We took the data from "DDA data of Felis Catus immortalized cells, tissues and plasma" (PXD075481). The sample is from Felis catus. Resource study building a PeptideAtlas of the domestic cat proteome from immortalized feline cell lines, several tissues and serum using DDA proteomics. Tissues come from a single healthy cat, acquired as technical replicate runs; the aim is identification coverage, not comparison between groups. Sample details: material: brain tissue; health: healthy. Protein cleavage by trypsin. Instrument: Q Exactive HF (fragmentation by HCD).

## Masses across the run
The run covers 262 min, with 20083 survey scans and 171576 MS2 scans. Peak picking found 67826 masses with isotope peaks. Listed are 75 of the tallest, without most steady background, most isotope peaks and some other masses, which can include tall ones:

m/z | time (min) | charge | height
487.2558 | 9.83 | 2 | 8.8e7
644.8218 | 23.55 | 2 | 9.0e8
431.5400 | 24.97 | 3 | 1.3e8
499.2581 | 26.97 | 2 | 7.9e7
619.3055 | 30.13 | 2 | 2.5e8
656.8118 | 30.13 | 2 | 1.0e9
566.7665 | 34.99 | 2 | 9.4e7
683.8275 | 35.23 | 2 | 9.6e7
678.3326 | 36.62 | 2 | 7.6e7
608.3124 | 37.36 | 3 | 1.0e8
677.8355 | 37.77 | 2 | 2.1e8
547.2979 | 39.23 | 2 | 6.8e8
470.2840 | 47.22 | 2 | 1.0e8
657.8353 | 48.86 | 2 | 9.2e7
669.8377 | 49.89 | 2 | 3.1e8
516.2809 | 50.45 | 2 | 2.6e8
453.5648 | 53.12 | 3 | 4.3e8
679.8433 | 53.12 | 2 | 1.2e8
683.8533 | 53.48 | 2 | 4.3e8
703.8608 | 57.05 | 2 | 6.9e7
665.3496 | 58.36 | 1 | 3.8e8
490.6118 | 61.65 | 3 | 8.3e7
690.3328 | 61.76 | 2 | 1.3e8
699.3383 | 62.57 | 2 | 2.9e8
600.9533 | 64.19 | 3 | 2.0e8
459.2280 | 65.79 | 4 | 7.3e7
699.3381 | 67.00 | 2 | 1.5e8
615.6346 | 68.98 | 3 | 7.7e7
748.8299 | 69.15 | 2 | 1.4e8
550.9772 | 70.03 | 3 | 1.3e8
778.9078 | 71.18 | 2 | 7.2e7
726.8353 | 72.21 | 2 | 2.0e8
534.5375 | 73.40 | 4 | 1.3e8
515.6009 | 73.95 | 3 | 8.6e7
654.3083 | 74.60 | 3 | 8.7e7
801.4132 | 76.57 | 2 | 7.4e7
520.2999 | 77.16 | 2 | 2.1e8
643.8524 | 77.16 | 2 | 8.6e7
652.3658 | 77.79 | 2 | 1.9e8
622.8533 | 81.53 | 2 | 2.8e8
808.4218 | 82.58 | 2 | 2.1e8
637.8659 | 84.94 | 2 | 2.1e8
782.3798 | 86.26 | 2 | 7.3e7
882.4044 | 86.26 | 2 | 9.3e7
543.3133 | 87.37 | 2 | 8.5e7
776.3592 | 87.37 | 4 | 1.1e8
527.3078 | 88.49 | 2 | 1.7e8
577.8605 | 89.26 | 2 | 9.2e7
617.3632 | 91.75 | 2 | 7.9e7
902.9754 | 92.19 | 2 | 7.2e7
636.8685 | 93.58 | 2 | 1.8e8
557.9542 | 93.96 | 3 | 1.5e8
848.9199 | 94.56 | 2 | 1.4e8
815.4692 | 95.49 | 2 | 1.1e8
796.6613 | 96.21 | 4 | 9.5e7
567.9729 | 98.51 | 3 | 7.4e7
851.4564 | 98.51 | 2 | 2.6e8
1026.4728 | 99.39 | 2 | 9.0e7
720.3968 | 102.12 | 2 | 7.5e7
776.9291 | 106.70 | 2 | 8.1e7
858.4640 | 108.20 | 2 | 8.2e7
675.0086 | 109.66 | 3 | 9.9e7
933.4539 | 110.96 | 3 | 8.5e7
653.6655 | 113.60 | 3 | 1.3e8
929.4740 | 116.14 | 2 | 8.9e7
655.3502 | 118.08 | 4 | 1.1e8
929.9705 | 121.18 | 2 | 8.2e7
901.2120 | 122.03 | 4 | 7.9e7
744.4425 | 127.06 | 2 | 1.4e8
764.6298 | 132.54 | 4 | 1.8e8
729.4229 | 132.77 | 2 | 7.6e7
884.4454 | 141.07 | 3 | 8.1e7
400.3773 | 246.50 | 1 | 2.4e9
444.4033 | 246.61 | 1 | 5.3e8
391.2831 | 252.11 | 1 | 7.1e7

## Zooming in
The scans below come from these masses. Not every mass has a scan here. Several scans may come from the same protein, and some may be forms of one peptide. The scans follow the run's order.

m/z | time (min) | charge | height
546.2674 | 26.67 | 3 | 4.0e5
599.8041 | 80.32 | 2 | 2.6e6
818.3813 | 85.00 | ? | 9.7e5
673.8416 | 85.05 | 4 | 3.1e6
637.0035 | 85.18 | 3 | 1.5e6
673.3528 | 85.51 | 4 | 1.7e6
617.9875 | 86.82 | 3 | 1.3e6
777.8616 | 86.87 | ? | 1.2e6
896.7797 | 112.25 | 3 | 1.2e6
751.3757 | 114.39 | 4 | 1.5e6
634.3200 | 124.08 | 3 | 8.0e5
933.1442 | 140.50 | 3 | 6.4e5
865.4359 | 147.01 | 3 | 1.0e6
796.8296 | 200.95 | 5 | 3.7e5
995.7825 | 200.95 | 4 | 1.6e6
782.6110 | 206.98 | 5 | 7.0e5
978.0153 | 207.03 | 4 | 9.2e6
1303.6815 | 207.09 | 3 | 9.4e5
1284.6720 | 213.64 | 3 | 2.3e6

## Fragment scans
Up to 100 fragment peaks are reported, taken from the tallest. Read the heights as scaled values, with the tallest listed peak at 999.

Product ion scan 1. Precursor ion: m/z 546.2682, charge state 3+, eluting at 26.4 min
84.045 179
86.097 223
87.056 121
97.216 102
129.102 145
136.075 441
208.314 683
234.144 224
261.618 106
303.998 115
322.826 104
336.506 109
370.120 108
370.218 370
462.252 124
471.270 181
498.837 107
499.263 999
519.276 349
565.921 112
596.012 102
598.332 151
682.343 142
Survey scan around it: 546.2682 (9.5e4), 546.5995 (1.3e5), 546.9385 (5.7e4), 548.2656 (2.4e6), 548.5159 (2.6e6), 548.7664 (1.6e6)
Likeliest peptide: RAAAEVNQDYGLDSK (almost certain, 99%)
Assigned peaks:
imm(E-18) 84.045
imm(L/I) 86.097
imm(N) 87.056
y_1-18 129.102
imm(Y) 136.075
y_2 234.144
b_4 370.218
y_4 462.252
a_5 471.270
b_5 499.263
y_5 519.276
b_6 598.332
y_6 682.343

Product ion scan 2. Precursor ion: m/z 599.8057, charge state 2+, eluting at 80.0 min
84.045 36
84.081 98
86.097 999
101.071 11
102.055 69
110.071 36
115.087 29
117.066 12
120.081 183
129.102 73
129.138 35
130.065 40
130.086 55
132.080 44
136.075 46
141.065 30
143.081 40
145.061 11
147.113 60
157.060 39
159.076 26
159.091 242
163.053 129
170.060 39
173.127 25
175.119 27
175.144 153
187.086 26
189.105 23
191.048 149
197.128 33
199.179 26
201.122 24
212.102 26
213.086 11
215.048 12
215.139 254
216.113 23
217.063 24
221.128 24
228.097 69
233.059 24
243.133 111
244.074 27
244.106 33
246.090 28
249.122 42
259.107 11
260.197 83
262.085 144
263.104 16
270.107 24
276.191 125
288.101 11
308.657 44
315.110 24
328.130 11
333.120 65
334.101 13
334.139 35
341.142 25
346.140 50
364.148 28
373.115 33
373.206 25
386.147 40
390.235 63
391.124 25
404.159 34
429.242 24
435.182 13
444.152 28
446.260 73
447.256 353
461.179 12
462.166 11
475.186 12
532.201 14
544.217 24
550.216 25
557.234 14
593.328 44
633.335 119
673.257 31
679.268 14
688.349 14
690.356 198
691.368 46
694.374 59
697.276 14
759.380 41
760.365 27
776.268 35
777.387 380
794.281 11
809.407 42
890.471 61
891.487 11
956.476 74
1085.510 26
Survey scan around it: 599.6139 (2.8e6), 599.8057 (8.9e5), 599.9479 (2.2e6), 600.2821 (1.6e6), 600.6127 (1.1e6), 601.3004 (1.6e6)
Likeliest peptide: IEFDTFGELK (almost certain, 99%)
Assigned peaks:
imm(E-18) 84.045
imm(K-17) 84.081
imm(L/I) 86.097
imm(E) 102.055
imm(F) 120.081
y_1-18 129.102
y_1-17 130.086
y_1 147.113
a_2 215.139
b_2 243.133
y_2 260.197
int FGE 334.139
int FDT-18 346.140
int FDT 364.148
y_4 446.260
y_5 593.328
y_6 694.374
y_7 809.407
y_8 956.476
y_9 1085.510

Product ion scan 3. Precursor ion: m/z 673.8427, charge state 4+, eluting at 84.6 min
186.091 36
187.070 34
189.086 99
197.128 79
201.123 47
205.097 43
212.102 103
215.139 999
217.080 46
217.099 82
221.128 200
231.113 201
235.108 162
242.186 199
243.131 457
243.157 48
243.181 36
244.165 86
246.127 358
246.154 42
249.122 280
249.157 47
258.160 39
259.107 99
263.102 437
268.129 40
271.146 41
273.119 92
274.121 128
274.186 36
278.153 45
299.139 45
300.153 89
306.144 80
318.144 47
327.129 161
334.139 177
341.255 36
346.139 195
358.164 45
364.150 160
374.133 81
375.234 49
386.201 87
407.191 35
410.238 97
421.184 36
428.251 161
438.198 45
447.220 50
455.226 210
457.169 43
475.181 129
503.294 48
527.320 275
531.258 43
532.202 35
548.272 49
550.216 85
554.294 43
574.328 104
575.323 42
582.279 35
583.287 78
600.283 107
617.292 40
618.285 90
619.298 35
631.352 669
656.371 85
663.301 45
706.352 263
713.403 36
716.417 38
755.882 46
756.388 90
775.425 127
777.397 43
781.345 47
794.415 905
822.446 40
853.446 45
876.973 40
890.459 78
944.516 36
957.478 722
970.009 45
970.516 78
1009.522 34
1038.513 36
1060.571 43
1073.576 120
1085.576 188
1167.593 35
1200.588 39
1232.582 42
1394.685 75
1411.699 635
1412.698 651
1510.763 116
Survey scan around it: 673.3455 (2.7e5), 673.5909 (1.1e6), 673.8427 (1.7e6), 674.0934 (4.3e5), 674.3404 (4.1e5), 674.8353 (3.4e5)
Likeliest peptide: IEFDTFGELKVPNDKYYGAQTVR isolated at M+2 (almost certain, 99%)
Assigned peaks:
int GE 187.070
int DT-28 189.086
int VP 197.128
int TV 201.123
int FG 205.097
int PN 212.102
a_2 215.139
int DT 217.080
int TF-28 221.128
int TF-18 231.113
int FD-28 235.108
int LK 242.186
b_2 243.131
int TF 249.122
int FD 263.102
y_2 274.186
int GEL 300.153
int TFG 306.144
int PND 327.129
int FGE 334.139
int LKV 341.255
int FDT-18 346.139
int FDT 364.150
y_3 375.234
int DKY 407.191
int GELK 428.251
int FGEL 447.220
int KYY 455.226
y_4 503.294
y_5 574.328
b_10-17(2+) 582.279
int PNDKY 618.285
y_6 631.352
y_12(2+) 706.352
y_13(2+) 755.882
y_13(2+)+i 756.388
y_7-17 777.397
y_7 794.415
y_8 957.478
y_9 1085.576
y_10 1200.588
y_12-17 1394.685
y_12 1411.699
y_12+i 1412.698
y_13 1510.763

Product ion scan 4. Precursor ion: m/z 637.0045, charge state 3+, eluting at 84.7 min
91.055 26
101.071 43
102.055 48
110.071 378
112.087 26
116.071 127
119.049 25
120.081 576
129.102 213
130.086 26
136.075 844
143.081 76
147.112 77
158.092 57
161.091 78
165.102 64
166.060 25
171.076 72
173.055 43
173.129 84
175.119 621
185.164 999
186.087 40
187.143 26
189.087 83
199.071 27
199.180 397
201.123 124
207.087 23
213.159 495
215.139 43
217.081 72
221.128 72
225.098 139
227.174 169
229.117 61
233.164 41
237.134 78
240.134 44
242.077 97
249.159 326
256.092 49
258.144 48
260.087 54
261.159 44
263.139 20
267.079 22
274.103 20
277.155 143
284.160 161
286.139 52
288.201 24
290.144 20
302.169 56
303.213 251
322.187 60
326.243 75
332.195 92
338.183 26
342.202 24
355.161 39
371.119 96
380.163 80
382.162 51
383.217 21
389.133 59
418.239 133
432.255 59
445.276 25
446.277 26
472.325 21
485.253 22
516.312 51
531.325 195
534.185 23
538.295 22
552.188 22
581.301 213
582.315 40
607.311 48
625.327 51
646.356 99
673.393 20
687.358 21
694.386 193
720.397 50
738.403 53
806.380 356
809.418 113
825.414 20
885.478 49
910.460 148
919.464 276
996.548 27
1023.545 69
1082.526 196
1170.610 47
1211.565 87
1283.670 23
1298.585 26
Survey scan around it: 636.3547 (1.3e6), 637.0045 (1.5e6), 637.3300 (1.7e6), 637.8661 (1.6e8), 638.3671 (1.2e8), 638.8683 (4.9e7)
Likeliest peptide: VILLDGSEYIC[+57.0215]DVEKR (highly likely, 90%)
Assigned peaks:
imm(E) 102.055
imm(R-17) 112.087
imm(Y) 136.075
y_1-17 158.092
int DG 173.055
y_1 175.119
a_2 185.164
int SE-18 199.071
int IL-28 199.180
int LD-28 201.123
b_2 213.159
int SE 217.081
int IL 227.174
int LD 229.117
int EK-18 240.134
int DGS-18 242.077
int YI-28 249.159
int GSE-18 256.092
int EK 258.144
int DGS 260.087
int GSE 274.103
int YI 277.155
int LDG 286.139
y_2 303.213
b_3 326.243
int LLD 342.202
y_3 432.255
y_4 531.325
y_5 646.356
y_6 806.380
y_7 919.464
y_8 1082.526
y_9 1211.565
Likely co-fragmented peptide: STLVHSLFLTDLYKDR [z=3] - b_2 189.087, y_2 290.144, b_3 302.169, y_3 418.239, b_5 538.295, y_4 581.301, b_6 625.327, y_5 694.386, y_6 809.418, b_8 885.478, y_7 910.460, y_8 1023.545, y_9 1170.610

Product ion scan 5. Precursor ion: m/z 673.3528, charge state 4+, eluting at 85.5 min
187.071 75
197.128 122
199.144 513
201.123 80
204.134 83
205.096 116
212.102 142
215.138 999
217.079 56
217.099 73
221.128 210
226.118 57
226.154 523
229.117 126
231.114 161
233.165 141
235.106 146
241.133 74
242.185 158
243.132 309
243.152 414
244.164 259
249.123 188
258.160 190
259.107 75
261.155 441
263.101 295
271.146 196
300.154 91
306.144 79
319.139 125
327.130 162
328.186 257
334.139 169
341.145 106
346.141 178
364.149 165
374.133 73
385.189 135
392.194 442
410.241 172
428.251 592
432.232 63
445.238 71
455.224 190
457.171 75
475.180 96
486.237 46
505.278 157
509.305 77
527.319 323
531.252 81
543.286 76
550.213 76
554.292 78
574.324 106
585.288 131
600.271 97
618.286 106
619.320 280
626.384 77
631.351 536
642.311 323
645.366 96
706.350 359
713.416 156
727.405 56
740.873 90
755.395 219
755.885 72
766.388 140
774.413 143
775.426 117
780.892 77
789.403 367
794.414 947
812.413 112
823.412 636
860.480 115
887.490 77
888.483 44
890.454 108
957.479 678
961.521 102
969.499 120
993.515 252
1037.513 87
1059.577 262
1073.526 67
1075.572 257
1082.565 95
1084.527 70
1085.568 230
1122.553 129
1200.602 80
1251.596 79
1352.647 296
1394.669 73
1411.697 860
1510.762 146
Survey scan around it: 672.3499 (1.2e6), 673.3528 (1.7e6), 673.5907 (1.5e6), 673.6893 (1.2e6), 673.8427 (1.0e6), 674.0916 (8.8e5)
Likeliest peptide: IEFDTFGELKVPNDKYYGAQTVR (highly likely, 90%)
Assigned peaks:
a_2 215.138
b_2 243.132
int GEL 300.154
int TFG 306.144
int PND 327.130
int FGE 334.139
int FDT-18 346.141
int FDT 364.149
int GELK 428.251
int KYY 455.224
y_9(2+) 543.286
y_5 574.324
int PNDKY 618.286
y_6 631.351
y_12(2+) 706.350
y_13(2+) 755.885
y_7 794.414
y_8 957.479
y_17(2+) 969.499
y_9 1085.568
y_10 1200.602
y_12-17 1394.669
y_12 1411.697
y_13 1510.762

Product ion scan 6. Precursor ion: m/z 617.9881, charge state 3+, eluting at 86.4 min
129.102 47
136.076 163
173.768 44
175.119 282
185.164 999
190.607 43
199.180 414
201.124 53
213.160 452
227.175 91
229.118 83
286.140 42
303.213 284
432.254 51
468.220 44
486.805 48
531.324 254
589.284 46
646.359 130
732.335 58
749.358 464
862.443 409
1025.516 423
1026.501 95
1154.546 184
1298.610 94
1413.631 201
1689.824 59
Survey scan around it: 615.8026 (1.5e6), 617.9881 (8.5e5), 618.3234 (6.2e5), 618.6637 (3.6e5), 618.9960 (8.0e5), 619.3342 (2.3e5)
Against scan 4, the neutral mass is about 57.05 Da lighter. The peaks in common include scan 4's b_2, y_1, y_2, y_3, y_4 and y_5.
Likeliest peptide: VILLDGSEYICDVEKR (almost certain, 99%)
Assigned peaks:
imm(Y) 136.076
y_1 175.119
a_2 185.164
int IL-28 199.180
int LD-28 201.124
b_2 213.160
int IL 227.175
int LD 229.118
int LDG 286.140
y_2 303.213
y_3 432.254
y_4 531.324
y_5 646.359
y_6-17 732.335
y_6 749.358
y_7 862.443
y_8 1025.516
y_9 1154.546
y_11 1298.610
y_12 1413.631

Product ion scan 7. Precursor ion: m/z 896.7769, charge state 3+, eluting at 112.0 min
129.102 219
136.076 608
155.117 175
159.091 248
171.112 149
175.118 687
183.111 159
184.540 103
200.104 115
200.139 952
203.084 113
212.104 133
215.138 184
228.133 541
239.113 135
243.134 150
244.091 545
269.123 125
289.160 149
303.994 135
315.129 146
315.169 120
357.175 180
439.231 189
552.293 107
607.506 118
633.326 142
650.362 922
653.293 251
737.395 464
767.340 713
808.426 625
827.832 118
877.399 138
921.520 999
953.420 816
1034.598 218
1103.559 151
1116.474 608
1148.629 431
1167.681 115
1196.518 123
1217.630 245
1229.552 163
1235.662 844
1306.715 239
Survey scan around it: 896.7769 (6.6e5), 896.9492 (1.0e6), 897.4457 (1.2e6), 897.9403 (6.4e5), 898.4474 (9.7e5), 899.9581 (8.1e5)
Likeliest peptide: NIITHAPNLENIELYWNSYNNR (almost certain, 99%)
Assigned peaks:
imm(Y) 136.076
imm(W) 159.091
y_1 175.118
a_2 200.139
int PN 212.104
int IT 215.138
b_2 228.133
int TH 239.113
int LE 243.134
y_2 289.160
int NLE 357.175
b_10(2+) 552.293
b_6-17 633.326
b_6 650.362
y_5 653.293
y_6 767.340
y_7 953.420
y_8 1116.474
b_11 1217.630
y_9 1229.552
Likely co-fragmented peptide: GDADQASNILASFGLSAR [z=2] - b_3 244.091, y_7 737.395, y_8 808.426, y_10 1034.598, y_11 1148.629, y_12 1235.662

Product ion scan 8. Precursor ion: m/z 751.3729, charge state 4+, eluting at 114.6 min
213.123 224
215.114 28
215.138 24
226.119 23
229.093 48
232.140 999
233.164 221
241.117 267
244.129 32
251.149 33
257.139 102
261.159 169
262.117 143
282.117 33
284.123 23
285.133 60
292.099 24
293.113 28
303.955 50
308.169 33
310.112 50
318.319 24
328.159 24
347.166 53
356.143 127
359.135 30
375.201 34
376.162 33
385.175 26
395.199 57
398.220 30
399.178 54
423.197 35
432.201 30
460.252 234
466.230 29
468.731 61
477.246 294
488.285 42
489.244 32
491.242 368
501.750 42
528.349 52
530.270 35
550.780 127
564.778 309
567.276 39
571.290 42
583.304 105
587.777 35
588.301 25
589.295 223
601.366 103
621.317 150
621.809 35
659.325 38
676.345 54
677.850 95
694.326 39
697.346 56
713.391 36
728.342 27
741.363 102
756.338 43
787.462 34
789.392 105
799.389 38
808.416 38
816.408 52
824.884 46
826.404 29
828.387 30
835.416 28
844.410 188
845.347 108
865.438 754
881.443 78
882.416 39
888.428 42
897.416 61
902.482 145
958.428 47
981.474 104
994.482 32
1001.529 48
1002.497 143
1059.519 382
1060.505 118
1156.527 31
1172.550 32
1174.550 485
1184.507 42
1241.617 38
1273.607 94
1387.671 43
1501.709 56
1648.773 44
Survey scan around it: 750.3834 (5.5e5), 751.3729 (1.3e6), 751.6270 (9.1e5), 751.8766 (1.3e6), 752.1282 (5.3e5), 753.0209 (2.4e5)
Likeliest peptide: [+26.0157]-VDDKVNFHFILFNNVDGHLYELDGR (highly likely, 90%)
Assigned peaks:
a_2 213.123
y_2-17 215.114
int NN 229.093
y_2 232.140
int FI-28 233.164
b_2 241.117
int DK 244.129
int HL 251.149
int FH-28 257.139
int FI 261.159
int NF 262.117
int FH 285.133
int YE 293.113
int GHL 308.169
int DGH 310.112
int NNV 328.159
y_3 347.166
b_3 356.143
int LFN 375.201
int FNN 376.162
int HFI 398.220
int NFH 399.178
int DGHL 423.197
int FHF 432.201
y_4 460.252
b_4-18 466.230
int ILFN 488.285
int LFNN 489.244
b_8(2+) 491.242
y_8(2+) 501.750
y_9(2+) 530.270
b_9(2+) 564.778
y_5-18 571.290
b_5 583.304
y_10(2+) 587.777
y_5 589.295
b_10(2+) 621.317
b_11(2+) 677.850
y_12(2+) 694.326
b_6 697.346
b_13(2+) 808.416
y_14(2+) 824.884
b_7-18 826.404
b_7 844.410
y_7 865.438
y_15(2+) 881.443
b_8 981.474
y_8 1002.497
y_9 1059.519
b_18-18(2+) 1060.505
y_10-18 1156.527
y_10 1174.550
b_10 1241.617
y_11 1273.607
y_12 1387.671
y_13 1501.709
y_14 1648.773

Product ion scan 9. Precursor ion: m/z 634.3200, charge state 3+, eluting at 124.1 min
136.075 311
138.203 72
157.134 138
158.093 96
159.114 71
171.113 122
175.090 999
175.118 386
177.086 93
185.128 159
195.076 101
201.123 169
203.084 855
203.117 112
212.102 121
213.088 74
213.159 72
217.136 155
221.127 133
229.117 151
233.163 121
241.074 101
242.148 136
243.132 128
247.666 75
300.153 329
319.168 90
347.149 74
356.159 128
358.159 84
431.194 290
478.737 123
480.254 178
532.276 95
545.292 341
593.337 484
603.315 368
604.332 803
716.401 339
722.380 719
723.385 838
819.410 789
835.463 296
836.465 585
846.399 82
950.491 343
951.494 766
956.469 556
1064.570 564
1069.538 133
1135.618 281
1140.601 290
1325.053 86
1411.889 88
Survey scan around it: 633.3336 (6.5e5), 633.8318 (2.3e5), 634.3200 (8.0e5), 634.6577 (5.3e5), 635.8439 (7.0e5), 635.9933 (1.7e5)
Likeliest peptide: NPTFMGLALHCIANVGSR (almost certain, 99%)
Assigned peaks:
y_1-17 158.093
y_1 175.118
b_2-17 195.076
b_2 212.102
int GLA 242.148
y_3 319.168
y_9(2+) 478.737
y_5 532.276
y_6 603.315
y_7 716.401
y_8 819.410
y_9 956.469
y_10 1069.538
y_11 1140.601

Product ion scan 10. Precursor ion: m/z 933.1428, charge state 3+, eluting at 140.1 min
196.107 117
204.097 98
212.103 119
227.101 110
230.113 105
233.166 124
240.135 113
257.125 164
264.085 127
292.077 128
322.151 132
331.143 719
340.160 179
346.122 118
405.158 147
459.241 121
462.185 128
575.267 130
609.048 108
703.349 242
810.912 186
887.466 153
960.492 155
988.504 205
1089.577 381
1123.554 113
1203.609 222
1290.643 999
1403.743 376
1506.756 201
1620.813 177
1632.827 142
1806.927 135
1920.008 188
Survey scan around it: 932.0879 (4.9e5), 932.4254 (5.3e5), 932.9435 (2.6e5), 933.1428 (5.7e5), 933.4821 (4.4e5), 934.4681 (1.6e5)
Likeliest peptide: none found

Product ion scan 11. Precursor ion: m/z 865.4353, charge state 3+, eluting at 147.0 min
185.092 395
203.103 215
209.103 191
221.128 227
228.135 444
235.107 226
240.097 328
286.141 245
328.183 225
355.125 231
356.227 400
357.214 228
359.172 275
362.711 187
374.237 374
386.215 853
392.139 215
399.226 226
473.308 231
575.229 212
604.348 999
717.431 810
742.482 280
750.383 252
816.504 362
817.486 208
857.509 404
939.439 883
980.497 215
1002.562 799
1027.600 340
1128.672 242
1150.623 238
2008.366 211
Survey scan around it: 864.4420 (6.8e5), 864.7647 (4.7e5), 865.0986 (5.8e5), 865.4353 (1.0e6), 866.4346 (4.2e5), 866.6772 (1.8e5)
Likeliest peptide: none found

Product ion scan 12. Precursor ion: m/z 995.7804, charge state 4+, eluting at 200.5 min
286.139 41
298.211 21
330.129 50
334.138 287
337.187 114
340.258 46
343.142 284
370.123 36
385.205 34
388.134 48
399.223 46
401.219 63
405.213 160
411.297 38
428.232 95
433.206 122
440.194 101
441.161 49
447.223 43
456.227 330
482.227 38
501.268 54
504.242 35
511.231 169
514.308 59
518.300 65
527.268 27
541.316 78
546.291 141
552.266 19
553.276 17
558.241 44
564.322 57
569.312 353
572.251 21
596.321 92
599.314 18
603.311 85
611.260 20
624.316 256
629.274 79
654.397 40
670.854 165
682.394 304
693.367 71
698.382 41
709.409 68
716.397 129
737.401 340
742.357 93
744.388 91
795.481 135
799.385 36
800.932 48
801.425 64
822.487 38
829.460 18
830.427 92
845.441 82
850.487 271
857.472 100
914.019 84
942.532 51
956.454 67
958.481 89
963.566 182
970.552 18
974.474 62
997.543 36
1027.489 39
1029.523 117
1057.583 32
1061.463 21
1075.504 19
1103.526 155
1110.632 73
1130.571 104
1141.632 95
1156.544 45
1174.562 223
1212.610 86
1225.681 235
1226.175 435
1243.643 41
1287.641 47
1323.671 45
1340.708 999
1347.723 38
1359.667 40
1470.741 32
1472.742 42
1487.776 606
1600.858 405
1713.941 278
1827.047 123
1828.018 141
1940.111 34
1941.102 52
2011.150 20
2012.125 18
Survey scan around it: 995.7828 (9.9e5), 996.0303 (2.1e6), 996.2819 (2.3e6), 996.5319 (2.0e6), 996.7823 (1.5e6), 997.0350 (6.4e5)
Likeliest peptide: FADVLGLEEEALGSVPAPACALLLLFPLTAQHENFRK (almost certain, 99%)
Assigned peaks:
int ADV 286.139
int ALL 298.211
int EEA 330.129
b_3 334.138
int PAPA 337.187
int LLL 340.258
int APAC 343.142
int EEE-18 370.123
int DVLG 385.205
int EEE 388.134
int ADVL 399.223
int CALL 401.219
a_4 405.213
int ALLL 411.297
b_4 433.206
int PAPAC 440.194
int PACAL 456.227
int PAPACA 511.231
a_5 518.300
b_5 546.291
y_4 564.322
int PACALL 569.312
b_6 603.311
y_11(2+) 670.854
y_5 693.367
b_7-18 698.382
b_7 716.397
y_12(2+) 744.388
y_13(2+) 800.932
y_6 830.427
b_8 845.441
y_14(2+) 857.472
y_15(2+) 914.019
y_7 958.481
y_16(2+) 970.552
b_9 974.474
y_8 1029.523
y_18(2+) 1057.583
b_10 1103.526
y_9 1130.571
y_20(2+) 1141.632
b_11-18 1156.544
b_11 1174.562
y_22(2+) 1225.681
y_22(2+)+i 1226.175
y_10 1243.643
b_12 1287.641
y_11-17 1323.671
y_11 1340.708
y_12-17 1470.741
y_12 1487.776
y_13 1600.858
y_14 1713.941
y_15 1827.047
y_16 1940.111
y_16+i 1941.102
y_17 2011.150

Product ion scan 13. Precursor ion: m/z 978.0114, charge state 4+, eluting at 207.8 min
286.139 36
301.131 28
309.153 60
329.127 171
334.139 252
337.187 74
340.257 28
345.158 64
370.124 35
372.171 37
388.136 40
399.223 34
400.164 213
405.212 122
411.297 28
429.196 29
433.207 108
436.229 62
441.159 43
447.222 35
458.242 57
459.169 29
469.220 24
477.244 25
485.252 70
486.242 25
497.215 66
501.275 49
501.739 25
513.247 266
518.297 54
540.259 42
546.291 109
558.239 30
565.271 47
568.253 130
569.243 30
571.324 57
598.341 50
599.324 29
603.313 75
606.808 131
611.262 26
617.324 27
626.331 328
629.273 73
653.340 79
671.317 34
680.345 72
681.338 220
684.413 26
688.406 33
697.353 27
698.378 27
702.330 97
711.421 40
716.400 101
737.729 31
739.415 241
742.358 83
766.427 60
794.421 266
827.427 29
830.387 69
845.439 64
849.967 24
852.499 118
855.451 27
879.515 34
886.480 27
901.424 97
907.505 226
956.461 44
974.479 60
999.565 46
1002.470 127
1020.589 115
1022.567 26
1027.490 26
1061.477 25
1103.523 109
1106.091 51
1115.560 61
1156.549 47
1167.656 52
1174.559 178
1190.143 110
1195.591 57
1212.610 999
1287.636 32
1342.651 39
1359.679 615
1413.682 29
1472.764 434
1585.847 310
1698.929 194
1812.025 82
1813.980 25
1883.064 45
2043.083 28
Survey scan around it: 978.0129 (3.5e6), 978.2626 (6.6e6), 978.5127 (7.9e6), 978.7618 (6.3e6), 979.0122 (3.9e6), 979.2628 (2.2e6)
Against scan 12, this peptide measures about 71.08 Da lighter. The peaks in common include scan 12's b_5, b_6, b_7, b_8, b_9, b_10, b_11 and b_12. Moved by the same mass, divided by the ion's charge: that scan's y_20(2+) to 1106.091 (y_19(2+) here), y_22(2+) to 1190.143 (y_21(2+) here).
Likeliest peptide: FADVLGLEEEALGSVPAPAC[+57.0215]ALLLLFPLTAQHENFR (almost certain, 99%)
Assigned peaks:
int ADV 286.139
int PAC[+57.0215] 329.127
b_3 334.139
int PAPA 337.187
int LLL 340.257
int C[+57.0215]AL 345.158
int EEE-18 370.124
int EEE 388.136
int ADVL 399.223
int APAC[+57.0215] 400.164
a_4 405.212
int ALLL 411.297
int GLEE 429.196
b_4 433.207
y_3 436.229
int C[+57.0215]ALL 458.242
int EEEA 459.169
int PAPAC[+57.0215] 497.215
y_8(2+) 501.739
int PAC[+57.0215]AL 513.247
a_5 518.297
b_5 546.291
y_4 565.271
int PAPAC[+57.0215]A 568.253
b_6 603.313
y_10(2+) 606.808
int PAC[+57.0215]ALL 626.331
y_11(2+) 680.345
a_7 688.406
y_5 702.330
b_7 716.400
y_19(3+) 737.729
b_8-18 827.427
y_6 830.387
b_8 845.439
y_14(2+) 849.967
y_7 901.424
b_9-18 956.461
b_9 974.479
y_8 1002.470
b_10 1103.523
y_19(2+) 1106.091
y_9 1115.560
b_11-18 1156.549
b_11 1174.559
y_21(2+) 1190.143
y_10-17 1195.591
y_10 1212.610
b_12 1287.636
y_11-17 1342.651
y_11 1359.679
b_14-18 1413.682
y_12 1472.764
y_13 1585.847
y_14 1698.929
y_15 1812.025
y_16 1883.064
y_17 2043.083

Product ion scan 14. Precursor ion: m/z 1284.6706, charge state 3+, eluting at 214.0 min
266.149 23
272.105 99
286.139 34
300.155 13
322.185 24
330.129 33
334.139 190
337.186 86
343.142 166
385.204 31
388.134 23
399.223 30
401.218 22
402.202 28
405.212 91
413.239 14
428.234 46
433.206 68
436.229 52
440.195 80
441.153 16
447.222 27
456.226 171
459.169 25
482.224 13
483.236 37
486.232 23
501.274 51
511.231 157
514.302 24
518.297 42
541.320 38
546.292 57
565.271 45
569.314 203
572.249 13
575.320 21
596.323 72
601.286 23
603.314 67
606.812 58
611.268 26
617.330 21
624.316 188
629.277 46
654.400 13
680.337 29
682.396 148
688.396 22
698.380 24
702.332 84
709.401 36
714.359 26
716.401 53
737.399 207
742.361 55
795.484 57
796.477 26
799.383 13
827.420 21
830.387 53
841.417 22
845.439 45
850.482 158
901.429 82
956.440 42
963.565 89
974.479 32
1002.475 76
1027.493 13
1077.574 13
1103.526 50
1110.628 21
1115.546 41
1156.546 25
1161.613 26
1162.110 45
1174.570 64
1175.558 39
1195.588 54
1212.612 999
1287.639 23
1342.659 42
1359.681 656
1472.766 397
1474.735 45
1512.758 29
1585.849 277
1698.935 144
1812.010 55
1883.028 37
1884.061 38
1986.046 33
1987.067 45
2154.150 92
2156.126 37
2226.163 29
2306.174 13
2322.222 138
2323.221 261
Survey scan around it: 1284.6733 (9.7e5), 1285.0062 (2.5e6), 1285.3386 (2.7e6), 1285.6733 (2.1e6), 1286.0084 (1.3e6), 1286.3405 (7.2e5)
Compared with scan 13, this peptide measures about 57.03 Da lighter. The peaks in common include scan 13's y_10(2+), y_11, y_11(2+), y_12, y_13, y_14, y_15 and y_16. Moved by the same mass, divided by the ion's charge: scan 13's y_17 to 1986.046, y_19(2+) to 1077.574, y_21(2+) to 1161.613.
Likeliest peptide: FADVLGLEEEALGSVPAPACALLLLFPLTAQHENFR (almost certain, 99%)
Assigned peaks:
int PAP 266.149
int PAC 272.105
int ADV 286.139
int GLE 300.155
y_2 322.185
int EEA 330.129
b_3 334.139
int PAPA 337.186
int APAC 343.142
int DVLG 385.204
int EEE 388.134
int ADVL 399.223
int CALL 401.218
a_4 405.212
int LGLE 413.239
b_4 433.206
y_3 436.229
int PAPAC 440.195
int PACAL 456.226
int EEEA 459.169
int PAPACA 511.231
a_5 518.297
b_5 546.292
y_4 565.271
int PACALL 569.314
a_6 575.320
b_6 603.314
y_10(2+) 606.812
y_11(2+) 680.337
a_7 688.396
b_7-18 698.380
y_5 702.332
b_7 716.401
b_8-18 827.420
y_6 830.387
b_8 845.439
y_7 901.429
b_9 974.479
y_8 1002.475
y_19(2+) 1077.574
b_10 1103.526
y_9 1115.546
b_11-18 1156.546
y_21(2+) 1161.613
y_21(2+)+i 1162.110
b_11 1174.570
y_10-17 1195.588
y_10 1212.612
b_12 1287.639
y_11-17 1342.659
y_11 1359.681
y_12 1472.766
b_15-18 1512.758
y_13 1585.849
y_14 1698.935
y_15 1812.010
y_16 1883.028
y_17 1986.046
y_19 2154.150
y_21 2322.222
y_21+i 2323.221

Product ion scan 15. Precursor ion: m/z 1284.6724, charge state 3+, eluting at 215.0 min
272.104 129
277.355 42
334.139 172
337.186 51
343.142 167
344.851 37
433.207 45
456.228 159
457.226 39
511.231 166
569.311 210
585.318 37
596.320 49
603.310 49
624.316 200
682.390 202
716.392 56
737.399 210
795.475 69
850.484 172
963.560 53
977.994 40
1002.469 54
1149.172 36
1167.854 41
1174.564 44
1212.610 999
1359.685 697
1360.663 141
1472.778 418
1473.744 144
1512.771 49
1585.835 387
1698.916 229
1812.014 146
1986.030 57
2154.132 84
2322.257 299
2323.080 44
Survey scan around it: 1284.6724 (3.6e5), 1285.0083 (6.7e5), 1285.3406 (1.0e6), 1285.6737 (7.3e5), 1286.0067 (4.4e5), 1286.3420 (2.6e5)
The same precursor as scan 14. The peaks in common include scan 14's y_11, y_12, y_13, y_14, y_15, y_17, y_19 and y_21.
Likeliest peptide: FADVLGLEEEALGSVPAPACALLLLFPLTAQHENFR (highly likely, 90%)
Assigned peaks:
int PAC 272.104
b_3 334.139
int PAPA 337.186
int APAC 343.142
b_4 433.207
int PACAL 456.228
int PAPACA 511.231
int PACALL 569.311
b_6 603.310
b_7 716.392
y_8 1002.469
b_11 1174.564
y_10 1212.610
y_11 1359.685
y_12 1472.778
b_15-18 1512.771
y_13 1585.835
y_14 1698.916
y_15 1812.014
y_17 1986.030
y_19 2154.132
y_21 2322.257

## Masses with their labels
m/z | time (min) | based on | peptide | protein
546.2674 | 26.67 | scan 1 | RAAAEVNQDYGLDSK | Fumarate hydratase, mitochondrial (A0ABI7WHS5)
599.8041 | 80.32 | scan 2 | IEFDTFGELK | Fumarate hydratase, mitochondrial (A0ABI7WHS5)
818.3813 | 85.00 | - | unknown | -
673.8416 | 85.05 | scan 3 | IEFDTFGELKVPNDKYYGAQTVR isolated at M+2 | Fumarate hydratase, mitochondrial (A0ABI7WHS5)
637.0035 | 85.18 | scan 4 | VILLDGSEYIC[+57.0215]DVEKR | EPB41L3
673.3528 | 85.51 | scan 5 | IEFDTFGELKVPNDKYYGAQTVR | Fumarate hydratase, mitochondrial (A0ABI7WHS5)
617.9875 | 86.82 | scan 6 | VILLDGSEYICDVEKR | EPB41L3
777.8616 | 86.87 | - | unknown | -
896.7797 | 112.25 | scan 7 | NIITHAPNLENIELYWNSYNNR | NDRG2
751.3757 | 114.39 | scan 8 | [+26.0157]-VDDKVNFHFILFNNVDGHLYELDGR | UCHL1
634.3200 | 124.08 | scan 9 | NPTFMGLALHCIANVGSR | AP2A2
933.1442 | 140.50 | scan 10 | unknown | -
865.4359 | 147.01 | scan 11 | unknown | -
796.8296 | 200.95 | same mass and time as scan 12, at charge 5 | FADVLGLEEEALGSVPAPACALLLLFPLTAQHENFRK | UCHL1
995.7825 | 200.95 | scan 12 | FADVLGLEEEALGSVPAPACALLLLFPLTAQHENFRK | UCHL1
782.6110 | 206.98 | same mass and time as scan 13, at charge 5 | FADVLGLEEEALGSVPAPAC[+57.0215]ALLLLFPLTAQHENFR | UCHL1
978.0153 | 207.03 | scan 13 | FADVLGLEEEALGSVPAPAC[+57.0215]ALLLLFPLTAQHENFR | UCHL1
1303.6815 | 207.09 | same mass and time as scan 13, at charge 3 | FADVLGLEEEALGSVPAPAC[+57.0215]ALLLLFPLTAQHENFR | UCHL1
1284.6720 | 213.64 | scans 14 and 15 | FADVLGLEEEALGSVPAPACALLLLFPLTAQHENFR | UCHL1

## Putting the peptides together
- Scans 1, 2, 3 and 5: 3 peptides of Fumarate hydratase, mitochondrial (FH, A0ABI7WHS5). These scans cover residues 74-96 and 123-137 of its 532 residues.
- Scans 8, 12, 13, 14 and 15: 3 peptides of Ubiquitin carboxyl-terminal hydrolase (UCHL1, A0ABI7ZPN9). These scans cover residues 152-188 and 278-302 of its 347 residues.